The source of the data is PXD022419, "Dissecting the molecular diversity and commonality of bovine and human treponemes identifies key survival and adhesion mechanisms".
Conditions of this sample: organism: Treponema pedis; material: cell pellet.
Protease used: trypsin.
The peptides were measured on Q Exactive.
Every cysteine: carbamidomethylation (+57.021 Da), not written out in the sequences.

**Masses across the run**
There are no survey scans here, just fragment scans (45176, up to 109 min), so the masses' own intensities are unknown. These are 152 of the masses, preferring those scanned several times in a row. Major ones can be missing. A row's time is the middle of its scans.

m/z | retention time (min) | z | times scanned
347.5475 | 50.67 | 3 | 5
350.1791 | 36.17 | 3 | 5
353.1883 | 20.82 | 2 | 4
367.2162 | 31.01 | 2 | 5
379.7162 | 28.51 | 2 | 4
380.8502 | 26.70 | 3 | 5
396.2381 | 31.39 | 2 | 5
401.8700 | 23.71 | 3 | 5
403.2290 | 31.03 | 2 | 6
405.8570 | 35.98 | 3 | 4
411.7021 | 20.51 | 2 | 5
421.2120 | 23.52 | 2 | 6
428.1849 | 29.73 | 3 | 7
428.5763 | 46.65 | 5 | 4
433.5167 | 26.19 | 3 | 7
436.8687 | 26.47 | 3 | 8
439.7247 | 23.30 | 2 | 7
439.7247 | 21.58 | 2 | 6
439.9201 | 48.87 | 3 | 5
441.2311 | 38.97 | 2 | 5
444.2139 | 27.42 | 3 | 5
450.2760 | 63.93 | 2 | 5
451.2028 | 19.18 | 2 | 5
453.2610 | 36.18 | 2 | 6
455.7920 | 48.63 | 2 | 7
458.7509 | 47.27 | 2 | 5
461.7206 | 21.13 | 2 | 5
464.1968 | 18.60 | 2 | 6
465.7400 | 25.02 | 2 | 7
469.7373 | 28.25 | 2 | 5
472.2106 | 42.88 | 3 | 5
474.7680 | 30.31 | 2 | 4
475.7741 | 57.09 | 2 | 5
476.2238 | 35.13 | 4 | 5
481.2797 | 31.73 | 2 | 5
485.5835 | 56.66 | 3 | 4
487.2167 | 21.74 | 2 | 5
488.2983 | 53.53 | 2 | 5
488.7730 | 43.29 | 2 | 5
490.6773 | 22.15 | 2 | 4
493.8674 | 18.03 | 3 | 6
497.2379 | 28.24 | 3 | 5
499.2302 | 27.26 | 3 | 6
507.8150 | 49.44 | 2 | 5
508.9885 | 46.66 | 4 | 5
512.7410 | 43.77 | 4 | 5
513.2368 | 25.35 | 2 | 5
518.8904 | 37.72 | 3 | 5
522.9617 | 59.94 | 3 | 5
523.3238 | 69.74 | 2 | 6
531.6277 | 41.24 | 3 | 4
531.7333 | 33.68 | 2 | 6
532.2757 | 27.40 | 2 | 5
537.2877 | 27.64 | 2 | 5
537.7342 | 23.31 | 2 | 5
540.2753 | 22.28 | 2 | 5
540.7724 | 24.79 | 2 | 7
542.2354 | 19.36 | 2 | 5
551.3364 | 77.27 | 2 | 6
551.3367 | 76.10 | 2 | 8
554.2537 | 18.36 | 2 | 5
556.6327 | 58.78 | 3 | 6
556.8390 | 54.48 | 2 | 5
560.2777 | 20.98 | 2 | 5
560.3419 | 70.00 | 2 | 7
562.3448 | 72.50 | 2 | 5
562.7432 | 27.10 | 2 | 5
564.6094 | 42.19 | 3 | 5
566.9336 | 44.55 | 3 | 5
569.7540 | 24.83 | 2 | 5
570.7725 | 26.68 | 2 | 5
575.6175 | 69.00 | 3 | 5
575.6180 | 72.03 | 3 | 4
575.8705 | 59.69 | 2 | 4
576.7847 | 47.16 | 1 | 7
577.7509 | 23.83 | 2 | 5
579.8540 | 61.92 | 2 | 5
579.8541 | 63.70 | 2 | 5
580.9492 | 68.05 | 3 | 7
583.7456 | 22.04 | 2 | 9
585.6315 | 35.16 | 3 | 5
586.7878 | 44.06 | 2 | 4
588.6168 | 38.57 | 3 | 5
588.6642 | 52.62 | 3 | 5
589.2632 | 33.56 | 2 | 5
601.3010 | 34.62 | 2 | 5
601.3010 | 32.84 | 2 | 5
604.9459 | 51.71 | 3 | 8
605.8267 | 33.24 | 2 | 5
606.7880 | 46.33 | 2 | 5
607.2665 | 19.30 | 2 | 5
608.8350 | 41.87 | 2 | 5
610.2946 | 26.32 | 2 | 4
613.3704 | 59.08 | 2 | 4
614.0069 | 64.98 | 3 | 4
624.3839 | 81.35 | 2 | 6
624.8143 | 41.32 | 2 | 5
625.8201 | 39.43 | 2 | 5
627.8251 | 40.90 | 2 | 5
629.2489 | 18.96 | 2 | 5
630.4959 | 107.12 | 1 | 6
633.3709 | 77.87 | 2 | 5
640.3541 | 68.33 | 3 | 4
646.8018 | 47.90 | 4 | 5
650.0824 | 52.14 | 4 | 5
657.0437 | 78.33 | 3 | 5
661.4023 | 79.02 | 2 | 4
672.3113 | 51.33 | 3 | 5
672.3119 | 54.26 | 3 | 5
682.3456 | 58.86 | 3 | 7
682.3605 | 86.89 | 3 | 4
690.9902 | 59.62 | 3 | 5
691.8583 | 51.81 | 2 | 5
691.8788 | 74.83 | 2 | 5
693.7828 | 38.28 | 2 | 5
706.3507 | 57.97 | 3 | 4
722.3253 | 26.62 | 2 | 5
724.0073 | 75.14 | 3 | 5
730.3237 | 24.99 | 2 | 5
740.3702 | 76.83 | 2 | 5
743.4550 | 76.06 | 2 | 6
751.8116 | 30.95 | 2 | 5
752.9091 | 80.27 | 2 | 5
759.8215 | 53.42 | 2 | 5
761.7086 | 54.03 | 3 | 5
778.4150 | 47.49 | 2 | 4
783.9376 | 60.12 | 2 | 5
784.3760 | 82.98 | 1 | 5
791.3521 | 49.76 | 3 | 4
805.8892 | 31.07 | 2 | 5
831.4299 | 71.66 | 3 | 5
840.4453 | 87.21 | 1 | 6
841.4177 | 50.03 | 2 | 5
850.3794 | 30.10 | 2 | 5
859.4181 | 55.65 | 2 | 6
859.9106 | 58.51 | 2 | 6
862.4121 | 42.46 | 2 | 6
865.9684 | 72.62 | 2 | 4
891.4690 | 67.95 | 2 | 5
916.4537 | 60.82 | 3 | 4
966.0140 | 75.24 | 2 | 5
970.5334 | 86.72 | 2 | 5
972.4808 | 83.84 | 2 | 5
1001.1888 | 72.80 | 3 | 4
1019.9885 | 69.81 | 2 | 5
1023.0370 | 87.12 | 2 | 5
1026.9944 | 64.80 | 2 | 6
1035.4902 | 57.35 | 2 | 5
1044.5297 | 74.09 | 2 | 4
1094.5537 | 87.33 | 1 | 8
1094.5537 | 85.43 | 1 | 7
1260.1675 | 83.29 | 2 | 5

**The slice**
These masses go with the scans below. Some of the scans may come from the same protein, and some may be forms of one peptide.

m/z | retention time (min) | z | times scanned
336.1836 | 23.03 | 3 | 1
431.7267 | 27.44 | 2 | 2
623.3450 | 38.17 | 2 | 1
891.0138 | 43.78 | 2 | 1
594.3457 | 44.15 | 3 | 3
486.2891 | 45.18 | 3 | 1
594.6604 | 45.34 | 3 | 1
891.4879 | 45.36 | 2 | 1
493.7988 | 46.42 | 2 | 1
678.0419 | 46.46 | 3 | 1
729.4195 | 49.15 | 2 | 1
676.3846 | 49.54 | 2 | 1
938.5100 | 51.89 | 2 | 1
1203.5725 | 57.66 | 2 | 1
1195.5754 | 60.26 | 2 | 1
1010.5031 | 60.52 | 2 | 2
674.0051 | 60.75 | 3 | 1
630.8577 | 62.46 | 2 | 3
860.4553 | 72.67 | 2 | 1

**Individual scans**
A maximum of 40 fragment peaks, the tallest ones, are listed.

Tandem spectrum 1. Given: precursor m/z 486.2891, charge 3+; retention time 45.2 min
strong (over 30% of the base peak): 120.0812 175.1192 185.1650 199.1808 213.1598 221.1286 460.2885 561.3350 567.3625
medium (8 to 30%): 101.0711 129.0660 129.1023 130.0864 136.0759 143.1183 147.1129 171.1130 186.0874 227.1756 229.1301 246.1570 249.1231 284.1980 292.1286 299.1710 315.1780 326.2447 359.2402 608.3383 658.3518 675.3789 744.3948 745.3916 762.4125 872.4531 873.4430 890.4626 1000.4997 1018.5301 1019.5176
Peak assignments: 101.0711 (int. GA-CO), 129.0660 (int. GA), 143.1183 (int. LG-CO), 171.1130 (int. LG), 175.1192 (y1), 185.1650 (a2), 186.0874 (int. GAG), 199.1808 (int. LL-CO), 213.1598 (b2), 227.1756 (int. LL), 229.1301 (y2-NH3), 246.1570 (y2), 284.1980 (int. LLG), 299.1710 (int. LGAG), 326.2447 (b3), 359.2402 (y3), 460.2885 (y4), 561.3350 (y5), 658.3518 (y6-NH3), 675.3789 (y6), 744.3948 (y7-H2O), 745.3916 (y7-NH3), 762.4125 (y7), 872.4531 (y9-H2O), 873.4430 (y9-NH3), 890.4626 (y9), 1018.5301 (y11)
Assignment: IVLLGAGASNTTIAR
How sure: 0.99
Protein: Malate dehydrogenase (Oxaloacetate-decarboxylating) (HMPREF9195_00503, A0AA87NTG2, Treponema medium)

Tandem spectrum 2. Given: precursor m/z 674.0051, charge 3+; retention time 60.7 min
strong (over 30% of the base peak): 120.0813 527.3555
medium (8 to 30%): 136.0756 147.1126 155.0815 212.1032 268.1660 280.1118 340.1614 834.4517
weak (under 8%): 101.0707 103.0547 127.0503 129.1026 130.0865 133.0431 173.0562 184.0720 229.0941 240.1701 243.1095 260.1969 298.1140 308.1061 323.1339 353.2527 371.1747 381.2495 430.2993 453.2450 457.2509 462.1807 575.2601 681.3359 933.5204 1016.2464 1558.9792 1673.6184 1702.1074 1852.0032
Peak assignments: 101.0707 (immonium Q), 120.0813 (immonium F), 129.1026 (y1-H2O), 130.0865 (y1-NH3), 133.0431 (immonium C(cam)), 147.1126 (y1), 155.0815 (int. PG), 173.0562 (b2), 212.1032 (int. PN), 229.0941 (int. NN), 243.1095 (int. NQ), 260.1969 (y2), 268.1660 (int. PGI), 280.1118 (int. CF-CO), 308.1061 (int. CF), 340.1614 (int. PNQ), 381.2495 (int. PGIL), 430.2993 (y4), 453.2450 (int. PNQI), 462.1807 (int. CFPG), 527.3555 (y5), 834.4517 (y7), 933.5204 (y8)
Assignment: GDFPNQINNSVCFPGILK
How sure: 0.90
Protein: Malate dehydrogenase (Oxaloacetate-decarboxylating) (HMPREF9195_00503, A0AA87NTG2, Treponema medium)

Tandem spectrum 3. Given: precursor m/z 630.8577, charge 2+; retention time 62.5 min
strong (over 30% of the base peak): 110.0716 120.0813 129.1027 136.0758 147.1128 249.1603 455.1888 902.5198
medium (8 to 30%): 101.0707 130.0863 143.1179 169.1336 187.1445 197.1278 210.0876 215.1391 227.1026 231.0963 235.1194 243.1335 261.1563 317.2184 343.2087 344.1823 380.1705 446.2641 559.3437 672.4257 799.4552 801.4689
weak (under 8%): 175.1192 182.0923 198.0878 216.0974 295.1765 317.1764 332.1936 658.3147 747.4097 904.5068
Peak assignments: 129.1027 (y1-H2O), 130.0863 (y1-NH3), 147.1128 (y1), 231.0963 (b2), 344.1823 (int. ETI), 446.2641 (y4), 559.3437 (y5), 672.4257 (y6), 902.5198 (y8)
Assignment: TEKETILDAIK
How sure: 0.95
Protein: Transcriptional regulator (SAMN04487977_102410, A0A1H9D2F6, Treponema bryantii)

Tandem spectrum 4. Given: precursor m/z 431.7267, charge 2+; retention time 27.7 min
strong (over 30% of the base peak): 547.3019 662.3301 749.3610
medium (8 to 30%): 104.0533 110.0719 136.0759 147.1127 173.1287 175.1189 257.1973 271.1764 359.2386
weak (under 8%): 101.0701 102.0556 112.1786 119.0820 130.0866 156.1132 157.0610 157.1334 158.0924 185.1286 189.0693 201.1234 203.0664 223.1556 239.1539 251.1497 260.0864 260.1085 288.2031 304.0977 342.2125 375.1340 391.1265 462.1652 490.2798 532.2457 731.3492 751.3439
Peak assignments: 104.0533 (immonium M), 157.1334 (int. AI-CO), 158.0924 (y1-NH3), 173.1287 (a2), 175.1189 (y1), 185.1286 (int. AI), 189.0693 (int. GM), 201.1234 (b2), 203.0664 (int. SD), 260.0864 (int. SDG), 260.1085 (int. GMA), 271.1764 (y2-NH3), 288.2031 (y2), 304.0977 (int. DGM), 342.2125 (y3-NH3), 359.2386 (y3), 375.1340 (int. DGMA), 391.1265 (int. SDGM), 490.2798 (y4), 547.3019 (y5), 662.3301 (y6), 731.3492 (y7-H2O), 749.3610 (y7)
Assignment: ISDGMAIR
How sure: 0.99
Protein: Malate dehydrogenase (Oxaloacetate-decarboxylating) (HMPREF9195_00503, A0AA87NTG2, Treponema medium)

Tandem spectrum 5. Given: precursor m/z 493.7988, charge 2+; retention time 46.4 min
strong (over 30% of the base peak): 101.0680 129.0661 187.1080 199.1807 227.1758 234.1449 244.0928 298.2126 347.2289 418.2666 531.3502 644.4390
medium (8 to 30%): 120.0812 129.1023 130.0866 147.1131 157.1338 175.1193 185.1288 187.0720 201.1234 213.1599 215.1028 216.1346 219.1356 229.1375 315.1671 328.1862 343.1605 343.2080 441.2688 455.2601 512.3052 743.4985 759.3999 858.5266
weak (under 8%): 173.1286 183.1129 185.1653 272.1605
Peak assignments: 129.0661 (b2), 129.1023 (y1-H2O), 130.0866 (y1-NH3), 147.1131 (y1), 157.1338 (int. IA-CO), 173.1286 (int. LS-CO), 183.1129 (int. LS-H2O), 185.1288 (int. IA), 185.1653 (int. VL-CO), 187.0720 (int. AD), 187.1080 (int. DV-CO), 199.1807 (int. LI-CO), 201.1234 (int. LS), 213.1599 (int. VL), 215.1028 (int. DV), 216.1346 (y2-H2O), 227.1758 (int. LI), 234.1449 (y2), 244.0928 (b3), 272.1605 (int. ALS), 298.2126 (int. LIA), 315.1671 (a4), 328.1862 (int. DVL), 343.1605 (b4), 347.2289 (y3), 418.2666 (y4), 441.2688 (int. DVLI), 531.3502 (y5), 644.4390 (y6), 743.4985 (y7), 858.5266 (y8)
Assignment: GADVLIALSK
How sure: 0.99
Protein: Malate dehydrogenase (Oxaloacetate-decarboxylating) (HMPREF9195_00503, A0AA87NTG2, Treponema medium)

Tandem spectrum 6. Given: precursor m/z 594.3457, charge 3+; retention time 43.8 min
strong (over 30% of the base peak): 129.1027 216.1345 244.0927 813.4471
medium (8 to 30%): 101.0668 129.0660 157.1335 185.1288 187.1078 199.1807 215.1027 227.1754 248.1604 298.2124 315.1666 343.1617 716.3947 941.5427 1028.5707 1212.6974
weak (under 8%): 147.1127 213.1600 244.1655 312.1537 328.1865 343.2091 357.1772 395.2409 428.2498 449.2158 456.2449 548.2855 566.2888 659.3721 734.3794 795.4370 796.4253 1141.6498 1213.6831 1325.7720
Compared with scan 5, the neutral mass is about 794.43 Da heavier. The peaks in common include that scan's b2, b3, b4 and y1. Moved by the same mass: scan 5's y2 to 1028.5707 (y10 here), y3 to 1141.6498 (y11 here), y4 to 1212.6974 (y12 here), y5 to 1325.7720 (y13 here).
Peak assignments: 129.0660 (b2), 129.1027 (y1-H2O), 147.1127 (y1), 157.1335 (int. IA-CO), 185.1288 (int. IA), 187.1078 (int. DV-CO), 199.1807 (int. LI-CO), 213.1600 (int. VL), 215.1027 (int. DV), 216.1345 (int. SK), 227.1754 (int. LI), 244.0927 (b3), 248.1604 (y2), 298.2124 (int. LIA), 315.1666 (a4), 328.1865 (int. DVL), 343.1617 (b4), 428.2498 (a5), 456.2449 (b5), 566.2888 (int. PGPNTV), 659.3721 (y6), 716.3947 (y7), 795.4370 (y8-H2O), 796.4253 (y8-NH3), 813.4471 (y8), 941.5427 (y9), 1028.5707 (y10), 1141.6498 (y11), 1212.6974 (y12), 1325.7720 (y13)
Assignment: GADVLIALSKPGPNTVTK
How sure: 0.99
Protein: Malate dehydrogenase (Oxaloacetate-decarboxylating) (HMPREF9195_00503, A0AA87NTG2, Treponema medium)

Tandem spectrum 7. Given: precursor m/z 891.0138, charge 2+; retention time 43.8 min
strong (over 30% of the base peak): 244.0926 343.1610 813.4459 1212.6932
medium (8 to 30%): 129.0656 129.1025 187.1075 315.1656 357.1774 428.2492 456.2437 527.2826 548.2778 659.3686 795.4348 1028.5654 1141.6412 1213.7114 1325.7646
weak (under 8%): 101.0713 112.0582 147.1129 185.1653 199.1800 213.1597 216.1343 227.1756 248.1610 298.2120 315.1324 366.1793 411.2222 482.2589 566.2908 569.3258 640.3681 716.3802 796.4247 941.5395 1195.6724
The same neutral mass as scan 6, at another charge and at about the same time. Recurring here: scan 6's y6, y7, y8, y9, y10, y11, y12 and y13.
Peak assignments: 101.0713 (a2), 129.0656 (b2), 129.1025 (y1-H2O), 147.1129 (y1), 185.1653 (int. VL-CO), 199.1800 (int. LI-CO), 213.1597 (int. VL), 216.1343 (int. SK), 227.1756 (int. LI), 244.0926 (b3), 248.1610 (y2), 298.2120 (int. LIA), 315.1656 (a4), 343.1610 (b4), 366.1793 (int. PGPN), 428.2492 (a5), 456.2437 (b5), 566.2908 (int. PGPNTV), 569.3258 (b6), 640.3681 (b7), 659.3686 (y6), 716.3802 (y7), 795.4348 (y8-H2O), 796.4247 (y8-NH3), 813.4459 (y8), 941.5395 (y9), 1028.5654 (y10), 1141.6412 (y11), 1195.6724 (y12-NH3), 1212.6932 (y12), 1325.7646 (y13)
Assignment: GADVLIALSKPGPNTVTK
How sure: 0.99
Protein: Malate dehydrogenase (Oxaloacetate-decarboxylating) (HMPREF9195_00503, A0AA87NTG2, Treponema medium)

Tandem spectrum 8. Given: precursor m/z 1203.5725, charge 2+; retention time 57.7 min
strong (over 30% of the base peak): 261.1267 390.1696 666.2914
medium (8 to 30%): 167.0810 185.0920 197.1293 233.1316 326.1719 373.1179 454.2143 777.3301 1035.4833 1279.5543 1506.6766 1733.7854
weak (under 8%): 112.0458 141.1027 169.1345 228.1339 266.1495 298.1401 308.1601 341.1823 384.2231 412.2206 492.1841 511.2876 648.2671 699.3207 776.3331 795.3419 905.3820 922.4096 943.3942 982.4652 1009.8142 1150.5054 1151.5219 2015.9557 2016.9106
Peak assignments: 167.0810 (int. PS-H2O), 185.0920 (int. PS), 197.1293 (b2-CH4SO), 228.1339 (int. NL), 233.1316 (a2), 261.1267 (b2), 326.1719 (b3-CH4SO), 341.1823 (int. PSVG), 373.1179 (int. PDC), 390.1696 (b3), 412.2206 (int. PSVGA), 454.2143 (y3), 511.2876 (int. PSVGAV), 666.2914 (y5), 776.3331 (y6-H2O), 777.3301 (y6-NH3), 905.3820 (y7-NH3), 922.4096 (y7), 1035.4833 (y8), 1150.5054 (y9), 1279.5543 (y10), 1506.6766 (y12), 1733.7854 (y15)
Assignment: M(ox)LEPSVGAVNLEDIQQPDCFK
How sure: 0.99
Protein: Malate dehydrogenase (Oxaloacetate-decarboxylating) (HMPREF9195_00503, A0AA87NTG2, Treponema medium)

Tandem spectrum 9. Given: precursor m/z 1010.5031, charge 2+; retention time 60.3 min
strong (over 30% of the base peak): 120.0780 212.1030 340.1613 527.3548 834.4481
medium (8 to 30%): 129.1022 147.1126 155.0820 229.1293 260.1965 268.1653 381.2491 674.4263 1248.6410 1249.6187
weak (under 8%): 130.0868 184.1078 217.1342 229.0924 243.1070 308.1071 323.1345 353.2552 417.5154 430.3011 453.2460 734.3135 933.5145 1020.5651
The same neutral mass as scan 2, at another charge and at about the same time. Shared peaks include scan 2's y1, y2, y4, y5, y7 and y8.
Peak assignments: 120.0780 (immonium F), 129.1022 (y1-H2O), 130.0868 (y1-NH3), 147.1126 (y1), 155.0820 (int. PG), 184.1078 (int. PN-CO), 212.1030 (int. PN), 229.0924 (int. NN), 243.1070 (int. NQ), 260.1965 (y2), 268.1653 (int. PGI), 308.1071 (int. CF), 340.1613 (int. PNQ), 381.2491 (int. PGIL), 430.3011 (y4), 453.2460 (int. PNQI), 527.3548 (y5), 674.4263 (y6), 834.4481 (y7), 933.5145 (y8), 1020.5651 (y9), 1248.6410 (y11)
Assignment: GDFPNQINNSVCFPGILK
How sure: 0.99
Protein: Malate dehydrogenase (Oxaloacetate-decarboxylating) (HMPREF9195_00503, A0AA87NTG2, Treponema medium)

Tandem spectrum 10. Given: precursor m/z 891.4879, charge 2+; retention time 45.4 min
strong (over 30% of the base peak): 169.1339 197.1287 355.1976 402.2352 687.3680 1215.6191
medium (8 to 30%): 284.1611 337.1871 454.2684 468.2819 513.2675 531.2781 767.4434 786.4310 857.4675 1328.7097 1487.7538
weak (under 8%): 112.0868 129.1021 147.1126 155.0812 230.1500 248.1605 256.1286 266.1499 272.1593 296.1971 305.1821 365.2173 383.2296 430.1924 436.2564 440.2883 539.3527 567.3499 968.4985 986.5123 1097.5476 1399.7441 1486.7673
Peak assignments: 129.1021 (y1-H2O), 147.1126 (y1), 155.0812 (int. PG), 169.1339 (a2), 197.1287 (b2), 230.1500 (y2-H2O), 248.1605 (y2), 256.1286 (int. PGT), 266.1499 (int. PVS-H2O), 272.1593 (int. SAI), 284.1611 (int. PVS), 296.1971 (b3), 305.1821 (y3), 355.1976 (int. PVSA), 365.2173 (b4-H2O), 383.2296 (b4), 402.2352 (y4), 430.1924 (int. TQEA), 436.2564 (b5-H2O), 454.2684 (b5), 468.2819 (int. PVSAI), 513.2675 (y5-H2O), 531.2781 (y5), 539.3527 (a6), 567.3499 (b6), 687.3680 (y7), 786.4310 (y8), 857.4675 (y9), 968.4985 (y10-H2O), 986.5123 (y10), 1097.5476 (y11-NH3), 1215.6191 (y12), 1328.7097 (y13), 1399.7441 (y14), 1486.7673 (y15)
Assignment: VPVSAITQEAVGVEPGTK
How sure: 0.99
Protein: Small-conductance mechanosensitive channel (TPE_0675, S6A325, Treponema pedis)

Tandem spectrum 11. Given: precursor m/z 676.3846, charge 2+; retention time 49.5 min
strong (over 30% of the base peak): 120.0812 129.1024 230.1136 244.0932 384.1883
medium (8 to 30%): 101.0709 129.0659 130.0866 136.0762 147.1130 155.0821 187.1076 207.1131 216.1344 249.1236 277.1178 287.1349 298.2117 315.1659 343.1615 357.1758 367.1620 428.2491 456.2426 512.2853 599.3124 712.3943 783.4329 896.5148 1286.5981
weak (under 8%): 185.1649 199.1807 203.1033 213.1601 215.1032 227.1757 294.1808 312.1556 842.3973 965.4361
Against scan 5, this peptide measures about 365.17 Da heavier. Recurring here: scan 5's b2, b3 and b4. Shifted by that mass: that scan's y1 to 512.2853 (y5 here), y2 to 599.3124 (y6 here), y3 to 712.3943 (y7 here), y4 to 783.4329 (y8 here), y5 to 896.5148 (y9 here).
Peak assignments: 101.0709 (a2), 129.0659 (b2), 155.0821 (int. PG), 185.1649 (int. VL-CO), 187.1076 (int. DV-CO), 199.1807 (int. LI-CO), 213.1601 (int. VL), 215.1032 (int. DV), 216.1344 (int. SK), 227.1757 (int. LI), 230.1136 (y2), 244.0932 (b3), 287.1349 (y3), 298.2117 (int. LIA), 315.1659 (a4), 343.1615 (b4), 367.1620 (y4-NH3), 384.1883 (y4), 428.2491 (a5), 456.2426 (b5), 512.2853 (y5), 599.3124 (y6), 712.3943 (y7), 783.4329 (y8), 896.5148 (y9)
Assignment: GADVLIALSKPGPN
How sure: 0.99
Protein: Malate dehydrogenase (Oxaloacetate-decarboxylating) (HMPREF9195_00503, A0AA87NTG2, Treponema medium)

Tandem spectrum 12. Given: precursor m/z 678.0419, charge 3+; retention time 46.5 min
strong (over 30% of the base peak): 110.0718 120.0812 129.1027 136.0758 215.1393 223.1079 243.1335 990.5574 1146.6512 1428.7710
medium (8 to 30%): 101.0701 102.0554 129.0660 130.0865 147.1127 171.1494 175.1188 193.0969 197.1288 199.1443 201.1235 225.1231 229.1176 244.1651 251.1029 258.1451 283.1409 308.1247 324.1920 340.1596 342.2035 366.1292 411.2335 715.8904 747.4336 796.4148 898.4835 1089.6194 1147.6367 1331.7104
Peak assignments: 101.0701 (immonium Q), 102.0554 (a1), 136.0758 (immonium Y), 171.1494 (int. VV-CO), 175.1188 (y1), 199.1443 (int. VV), 201.1235 (int. VT), 215.1393 (a2), 225.1231 (b2-H2O), 243.1335 (b2), 283.1409 (int. PGQ), 324.1920 (b3-H2O), 340.1596 (int. PGQG), 342.2035 (b3), 747.4336 (y6), 796.4148 (y15(2+)), 990.5574 (y9), 1089.6194 (y10), 1146.6512 (y11), 1331.7104 (y13), 1428.7710 (y14)
Assignment: EIVVYPGQGVGSVTEITKR
How sure: 0.99
Protein: Transcriptional regulator (TPE_1909, S6A0V2, Treponema pedis)

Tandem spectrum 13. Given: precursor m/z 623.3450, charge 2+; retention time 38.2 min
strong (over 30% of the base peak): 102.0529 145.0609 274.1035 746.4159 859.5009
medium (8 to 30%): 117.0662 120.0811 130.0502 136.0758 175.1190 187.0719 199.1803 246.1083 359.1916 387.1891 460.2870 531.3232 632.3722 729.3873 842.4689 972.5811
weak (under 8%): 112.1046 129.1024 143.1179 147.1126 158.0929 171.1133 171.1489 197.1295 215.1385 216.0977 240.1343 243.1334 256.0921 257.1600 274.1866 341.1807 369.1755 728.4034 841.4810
Peak assignments: 117.0662 (a2), 145.0609 (b2), 158.0929 (y1-NH3), 175.1190 (y1), 187.0719 (int. GE), 215.1385 (int. EI-CO), 216.0977 (int. NT), 243.1334 (int. EI), 246.1083 (a3), 256.0921 (b3-H2O), 257.1600 (y2-NH3), 274.1035 (b3), 274.1866 (y2), 359.1916 (a4), 369.1755 (b4-H2O), 387.1891 (b4), 460.2870 (y4), 531.3232 (y5), 632.3722 (y6), 728.4034 (y7-H2O), 729.3873 (y7-NH3), 746.4159 (y7), 842.4689 (y8-NH3), 859.5009 (y8), 972.5811 (y9)
Assignment: SGEILNTASVVR
How sure: 0.99
Protein: Transcriptional regulator (TPE_1909, S6A0V2, Treponema pedis)

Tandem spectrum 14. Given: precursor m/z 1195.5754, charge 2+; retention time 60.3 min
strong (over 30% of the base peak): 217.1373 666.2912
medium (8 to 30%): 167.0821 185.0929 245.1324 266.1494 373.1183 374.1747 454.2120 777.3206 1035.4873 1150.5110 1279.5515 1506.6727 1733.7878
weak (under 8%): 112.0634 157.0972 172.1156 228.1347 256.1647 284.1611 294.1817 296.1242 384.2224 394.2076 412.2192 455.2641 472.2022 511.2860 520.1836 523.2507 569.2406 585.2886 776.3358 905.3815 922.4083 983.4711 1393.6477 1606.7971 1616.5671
Relative to scan 8, the neutral mass is about 15.99 Da lighter. The peaks in common include scan 8's y3, y5, y7, y8, y9, y10, y12 and y15. Shifted by that mass: scan 8's b2 to 245.1324, b3 to 374.1747.
Peak assignments: 157.0972 (int. VG), 167.0821 (int. PS-H2O), 185.0929 (int. PS), 217.1373 (a2), 228.1347 (int. NL), 245.1324 (b2), 266.1494 (int. PSV-H2O), 284.1611 (int. PSV), 294.1817 (y2), 373.1183 (int. PDC), 374.1747 (b3), 412.2192 (int. PSVGA), 454.2120 (y3), 472.2022 (int. NLED), 511.2860 (int. PSVGAV), 520.1836 (int. PDCF), 569.2406 (y4), 666.2912 (y5), 776.3358 (y6-H2O), 777.3206 (y6-NH3), 905.3815 (y7-NH3), 922.4083 (y7), 1035.4873 (y8), 1150.5110 (y9), 1279.5515 (y10), 1506.6727 (y12), 1733.7878 (y15)
Assignment: MLEPSVGAVNLEDIQQPDCFK
How sure: 0.99
Protein: Malate dehydrogenase (Oxaloacetate-decarboxylating) (HMPREF9195_00503, A0AA87NTG2, Treponema medium)

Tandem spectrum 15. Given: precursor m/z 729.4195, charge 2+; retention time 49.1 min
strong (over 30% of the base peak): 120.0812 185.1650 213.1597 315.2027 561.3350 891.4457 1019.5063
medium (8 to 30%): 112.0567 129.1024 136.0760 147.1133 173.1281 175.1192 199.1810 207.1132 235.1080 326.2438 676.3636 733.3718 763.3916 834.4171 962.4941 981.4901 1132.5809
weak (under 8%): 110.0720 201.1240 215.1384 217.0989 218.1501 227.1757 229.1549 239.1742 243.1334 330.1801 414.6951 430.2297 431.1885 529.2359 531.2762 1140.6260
Against scan 1, the neutral mass is about 0.98 Da heavier. Shared peaks include scan 1's b2, b3, y1 and y5. Shifted by that mass: that scan's y6 to 676.3636, y7 to 763.3916, y9 to 891.4457, y11 to 1019.5063.
Peak assignments: 175.1192 (y1), 185.1650 (a2), 199.1810 (int. LL-CO), 213.1597 (b2), 215.1384 (int. TI), 227.1757 (int. LL), 326.2438 (b3), 561.3350 (y5), 676.3636 (y6), 763.3916 (y7), 834.4171 (y8), 891.4457 (y9), 962.4941 (y10), 1019.5063 (y11), 1132.5809 (y12)
Assignment: IVLLGAGASN(deam)TTIAR
How sure: 0.99
Protein: Malate dehydrogenase (Oxaloacetate-decarboxylating) (HMPREF9195_00503, A0AA87NTG2, Treponema medium)

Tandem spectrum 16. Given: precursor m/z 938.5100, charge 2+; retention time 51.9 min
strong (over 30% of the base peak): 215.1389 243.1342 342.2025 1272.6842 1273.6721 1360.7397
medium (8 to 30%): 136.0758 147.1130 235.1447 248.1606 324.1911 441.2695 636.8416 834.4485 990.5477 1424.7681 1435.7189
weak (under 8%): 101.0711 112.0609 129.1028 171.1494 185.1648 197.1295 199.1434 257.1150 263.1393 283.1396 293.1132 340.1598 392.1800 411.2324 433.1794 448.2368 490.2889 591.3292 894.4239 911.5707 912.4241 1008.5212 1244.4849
Relative to scan 12, this peptide measures about 156.10 Da lighter. Recurring here: that scan's b2 and b3. Shifted by that mass: that scan's y6 to 591.3292 (y5 here), y9 to 834.4485 (y8 here), y11 to 990.5477 (y10 here), y14 to 1272.6842 (y13 here).
Peak assignments: 101.0711 (immonium Q), 129.1028 (y1-H2O), 136.0758 (immonium Y), 147.1130 (y1), 171.1494 (int. VV-CO), 199.1434 (int. VV), 215.1389 (a2), 235.1447 (int. VY-CO), 243.1342 (b2), 248.1606 (y2), 263.1393 (int. VY), 283.1396 (int. PGQ), 324.1911 (b3-H2O), 340.1598 (int. PGQG), 342.2025 (b3), 441.2695 (b4), 490.2889 (y4), 591.3292 (y5), 636.8416 (y13(2+)), 834.4485 (y8), 990.5477 (y10), 1272.6842 (y13), 1435.7189 (y14)
Assignment: EIVVYPGQGVGSVTEITK
How sure: 0.99
Protein: Transcriptional regulator (TPE_1909, S6A0V2, Treponema pedis)

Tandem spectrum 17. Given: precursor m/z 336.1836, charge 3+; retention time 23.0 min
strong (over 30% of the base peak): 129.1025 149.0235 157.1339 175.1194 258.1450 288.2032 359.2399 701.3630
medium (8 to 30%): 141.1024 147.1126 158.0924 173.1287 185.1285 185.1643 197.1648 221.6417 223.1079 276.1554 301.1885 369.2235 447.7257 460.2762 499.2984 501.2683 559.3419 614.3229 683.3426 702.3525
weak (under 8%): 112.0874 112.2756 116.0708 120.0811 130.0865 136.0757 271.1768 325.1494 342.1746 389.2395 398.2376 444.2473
Against scan 4, the neutral mass is about 144.09 Da heavier. Recurring here: scan 4's y1, y2 and y3.
Peak assignments: 112.0874 (immonium R-NH3), 158.0924 (y1-NH3), 175.1194 (y1), 271.1768 (y2-NH3), 288.2032 (y2), 359.2399 (y3), 444.2473 (b4), 499.2984 (y5-CH4SO), 501.2683 (b5), 614.3229 (y6-CH4SO), 701.3630 (y7-CH4SO)
Assignment: KISDGM(ox)AIR
How sure: 0.99
Protein: Malate dehydrogenase (Oxaloacetate-decarboxylating) (HMPREF9195_00503, A0AA87NTG2, Treponema medium)

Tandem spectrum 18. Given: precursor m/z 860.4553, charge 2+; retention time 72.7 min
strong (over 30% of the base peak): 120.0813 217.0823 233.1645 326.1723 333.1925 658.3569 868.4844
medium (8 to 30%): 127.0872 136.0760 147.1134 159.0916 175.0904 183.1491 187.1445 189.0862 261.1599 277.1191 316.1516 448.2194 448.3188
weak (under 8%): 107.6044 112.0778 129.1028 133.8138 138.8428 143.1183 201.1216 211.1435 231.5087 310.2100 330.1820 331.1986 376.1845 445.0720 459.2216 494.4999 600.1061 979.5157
Peak assignments: 120.0813 (immonium F), 129.1028 (y1-H2O), 147.1134 (y1), 159.0916 (immonium W), 183.1491 (int. PI-CO), 189.0862 (int. SE-CO), 201.1216 (int. LS), 211.1435 (int. PI), 217.0823 (int. SE), 233.1645 (a2), 261.1599 (b2), 277.1191 (int. FE), 316.1516 (int. SEV), 326.1723 (int. PID), 330.1820 (b3-H2O), 333.1925 (y2), 376.1845 (int. EVF), 448.2194 (y3), 459.2216 (b4-H2O), 658.3569 (y5)
Assignment: FLSEVFEPIPIDWK
How sure: 0.90
Protein: Transcriptional regulator (TPE_1909, S6A0V2, Treponema pedis)

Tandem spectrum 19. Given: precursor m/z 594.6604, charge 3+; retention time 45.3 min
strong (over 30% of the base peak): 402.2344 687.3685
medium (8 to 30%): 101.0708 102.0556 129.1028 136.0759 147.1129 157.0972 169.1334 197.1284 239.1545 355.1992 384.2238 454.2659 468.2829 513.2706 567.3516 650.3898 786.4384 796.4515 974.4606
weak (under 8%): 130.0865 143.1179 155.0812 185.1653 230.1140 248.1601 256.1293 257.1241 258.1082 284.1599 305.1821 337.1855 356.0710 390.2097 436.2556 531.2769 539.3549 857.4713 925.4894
The same neutral mass as scan 10, at another charge and at about the same time. The peaks in common include scan 10's y1, y2, y3, y4, y5, y7, y8 and y9.
Peak assignments: 101.0708 (immonium Q), 102.0556 (immonium E), 129.1028 (y1-H2O), 130.0865 (y1-NH3), 147.1129 (y1), 155.0812 (int. PG), 157.0972 (int. VG), 169.1334 (a2), 197.1284 (b2), 230.1140 (int. TQ), 248.1601 (y2), 256.1293 (int. PGT), 258.1082 (int. QE), 284.1599 (int. PVS), 305.1821 (y3), 355.1992 (int. PVSA), 384.2238 (y4-H2O), 402.2344 (y4), 436.2556 (b5-H2O), 454.2659 (b5), 468.2829 (int. PVSAI), 513.2706 (y5-H2O), 531.2769 (y5), 539.3549 (a6), 567.3516 (b6), 650.3898 (b7-H2O), 687.3685 (y7), 786.4384 (y8), 796.4515 (b8), 857.4713 (y9)
Assignment: VPVSAITQEAVGVEPGTK
How sure: 0.99
Protein: Small-conductance mechanosensitive channel (TPE_0675, S6A325, Treponema pedis)

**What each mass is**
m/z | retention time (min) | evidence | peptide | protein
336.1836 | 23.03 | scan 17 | KISDGM(ox)AIR | Malate dehydrogenase (Oxaloacetate-decarboxylating) (A0AA87NTG2)
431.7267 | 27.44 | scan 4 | ISDGMAIR | Malate dehydrogenase (Oxaloacetate-decarboxylating) (A0AA87NTG2)
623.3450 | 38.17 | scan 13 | SGEILNTASVVR | Transcriptional regulator (S6A0V2)
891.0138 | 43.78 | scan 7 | GADVLIALSKPGPNTVTK | Malate dehydrogenase (Oxaloacetate-decarboxylating) (A0AA87NTG2)
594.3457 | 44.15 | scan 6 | GADVLIALSKPGPNTVTK | Malate dehydrogenase (Oxaloacetate-decarboxylating) (A0AA87NTG2)
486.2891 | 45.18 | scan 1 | IVLLGAGASNTTIAR | Malate dehydrogenase (Oxaloacetate-decarboxylating) (A0AA87NTG2)
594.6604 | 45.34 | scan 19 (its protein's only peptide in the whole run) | VPVSAITQEAVGVEPGTK | Small-conductance mechanosensitive channel (S6A325) (rests on one peptide)
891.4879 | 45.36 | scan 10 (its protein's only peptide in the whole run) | VPVSAITQEAVGVEPGTK | Small-conductance mechanosensitive channel (S6A325) (rests on one peptide)
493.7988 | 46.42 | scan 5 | GADVLIALSK | Malate dehydrogenase (Oxaloacetate-decarboxylating) (A0AA87NTG2)
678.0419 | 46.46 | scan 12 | EIVVYPGQGVGSVTEITKR | Transcriptional regulator (S6A0V2)
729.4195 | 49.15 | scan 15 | IVLLGAGASN(deam)TTIAR | Malate dehydrogenase (Oxaloacetate-decarboxylating) (A0AA87NTG2)
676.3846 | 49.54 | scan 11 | GADVLIALSKPGPN | Malate dehydrogenase (Oxaloacetate-decarboxylating) (A0AA87NTG2)
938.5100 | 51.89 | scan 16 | EIVVYPGQGVGSVTEITK | Transcriptional regulator (S6A0V2)
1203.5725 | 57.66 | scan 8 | M(ox)LEPSVGAVNLEDIQQPDCFK | Malate dehydrogenase (Oxaloacetate-decarboxylating) (A0AA87NTG2)
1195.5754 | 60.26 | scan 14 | MLEPSVGAVNLEDIQQPDCFK | Malate dehydrogenase (Oxaloacetate-decarboxylating) (A0AA87NTG2)
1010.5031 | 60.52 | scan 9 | GDFPNQINNSVCFPGILK | Malate dehydrogenase (Oxaloacetate-decarboxylating) (A0AA87NTG2)
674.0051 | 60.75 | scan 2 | GDFPNQINNSVCFPGILK | Malate dehydrogenase (Oxaloacetate-decarboxylating) (A0AA87NTG2)
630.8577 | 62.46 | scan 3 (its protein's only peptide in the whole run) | TEKETILDAIK | Transcriptional regulator (A0A1H9D2F6) (rests on one peptide)
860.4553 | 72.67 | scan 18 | FLSEVFEPIPIDWK | Transcriptional regulator (S6A0V2)

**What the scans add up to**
- Scans 1, 2, 4, 5, 6, 7, 8, 9, 11, 14, 15 and 17: 8 peptides of Malate dehydrogenase (Oxaloacetate-decarboxylating) (HMPREF9195_00503, A0AA87NTG2, Treponema medium). These scans cover residues 167-187, 232-246, 304-321, 361-378 and 387-395 of its 499 residues.
- Scans 12, 13, 16 and 18: 4 peptides of Transcriptional regulator (TPE_1909, S6A0V2, Treponema pedis). These scans cover residues 11-29, 77-90 and 102-113 of its 217 residues.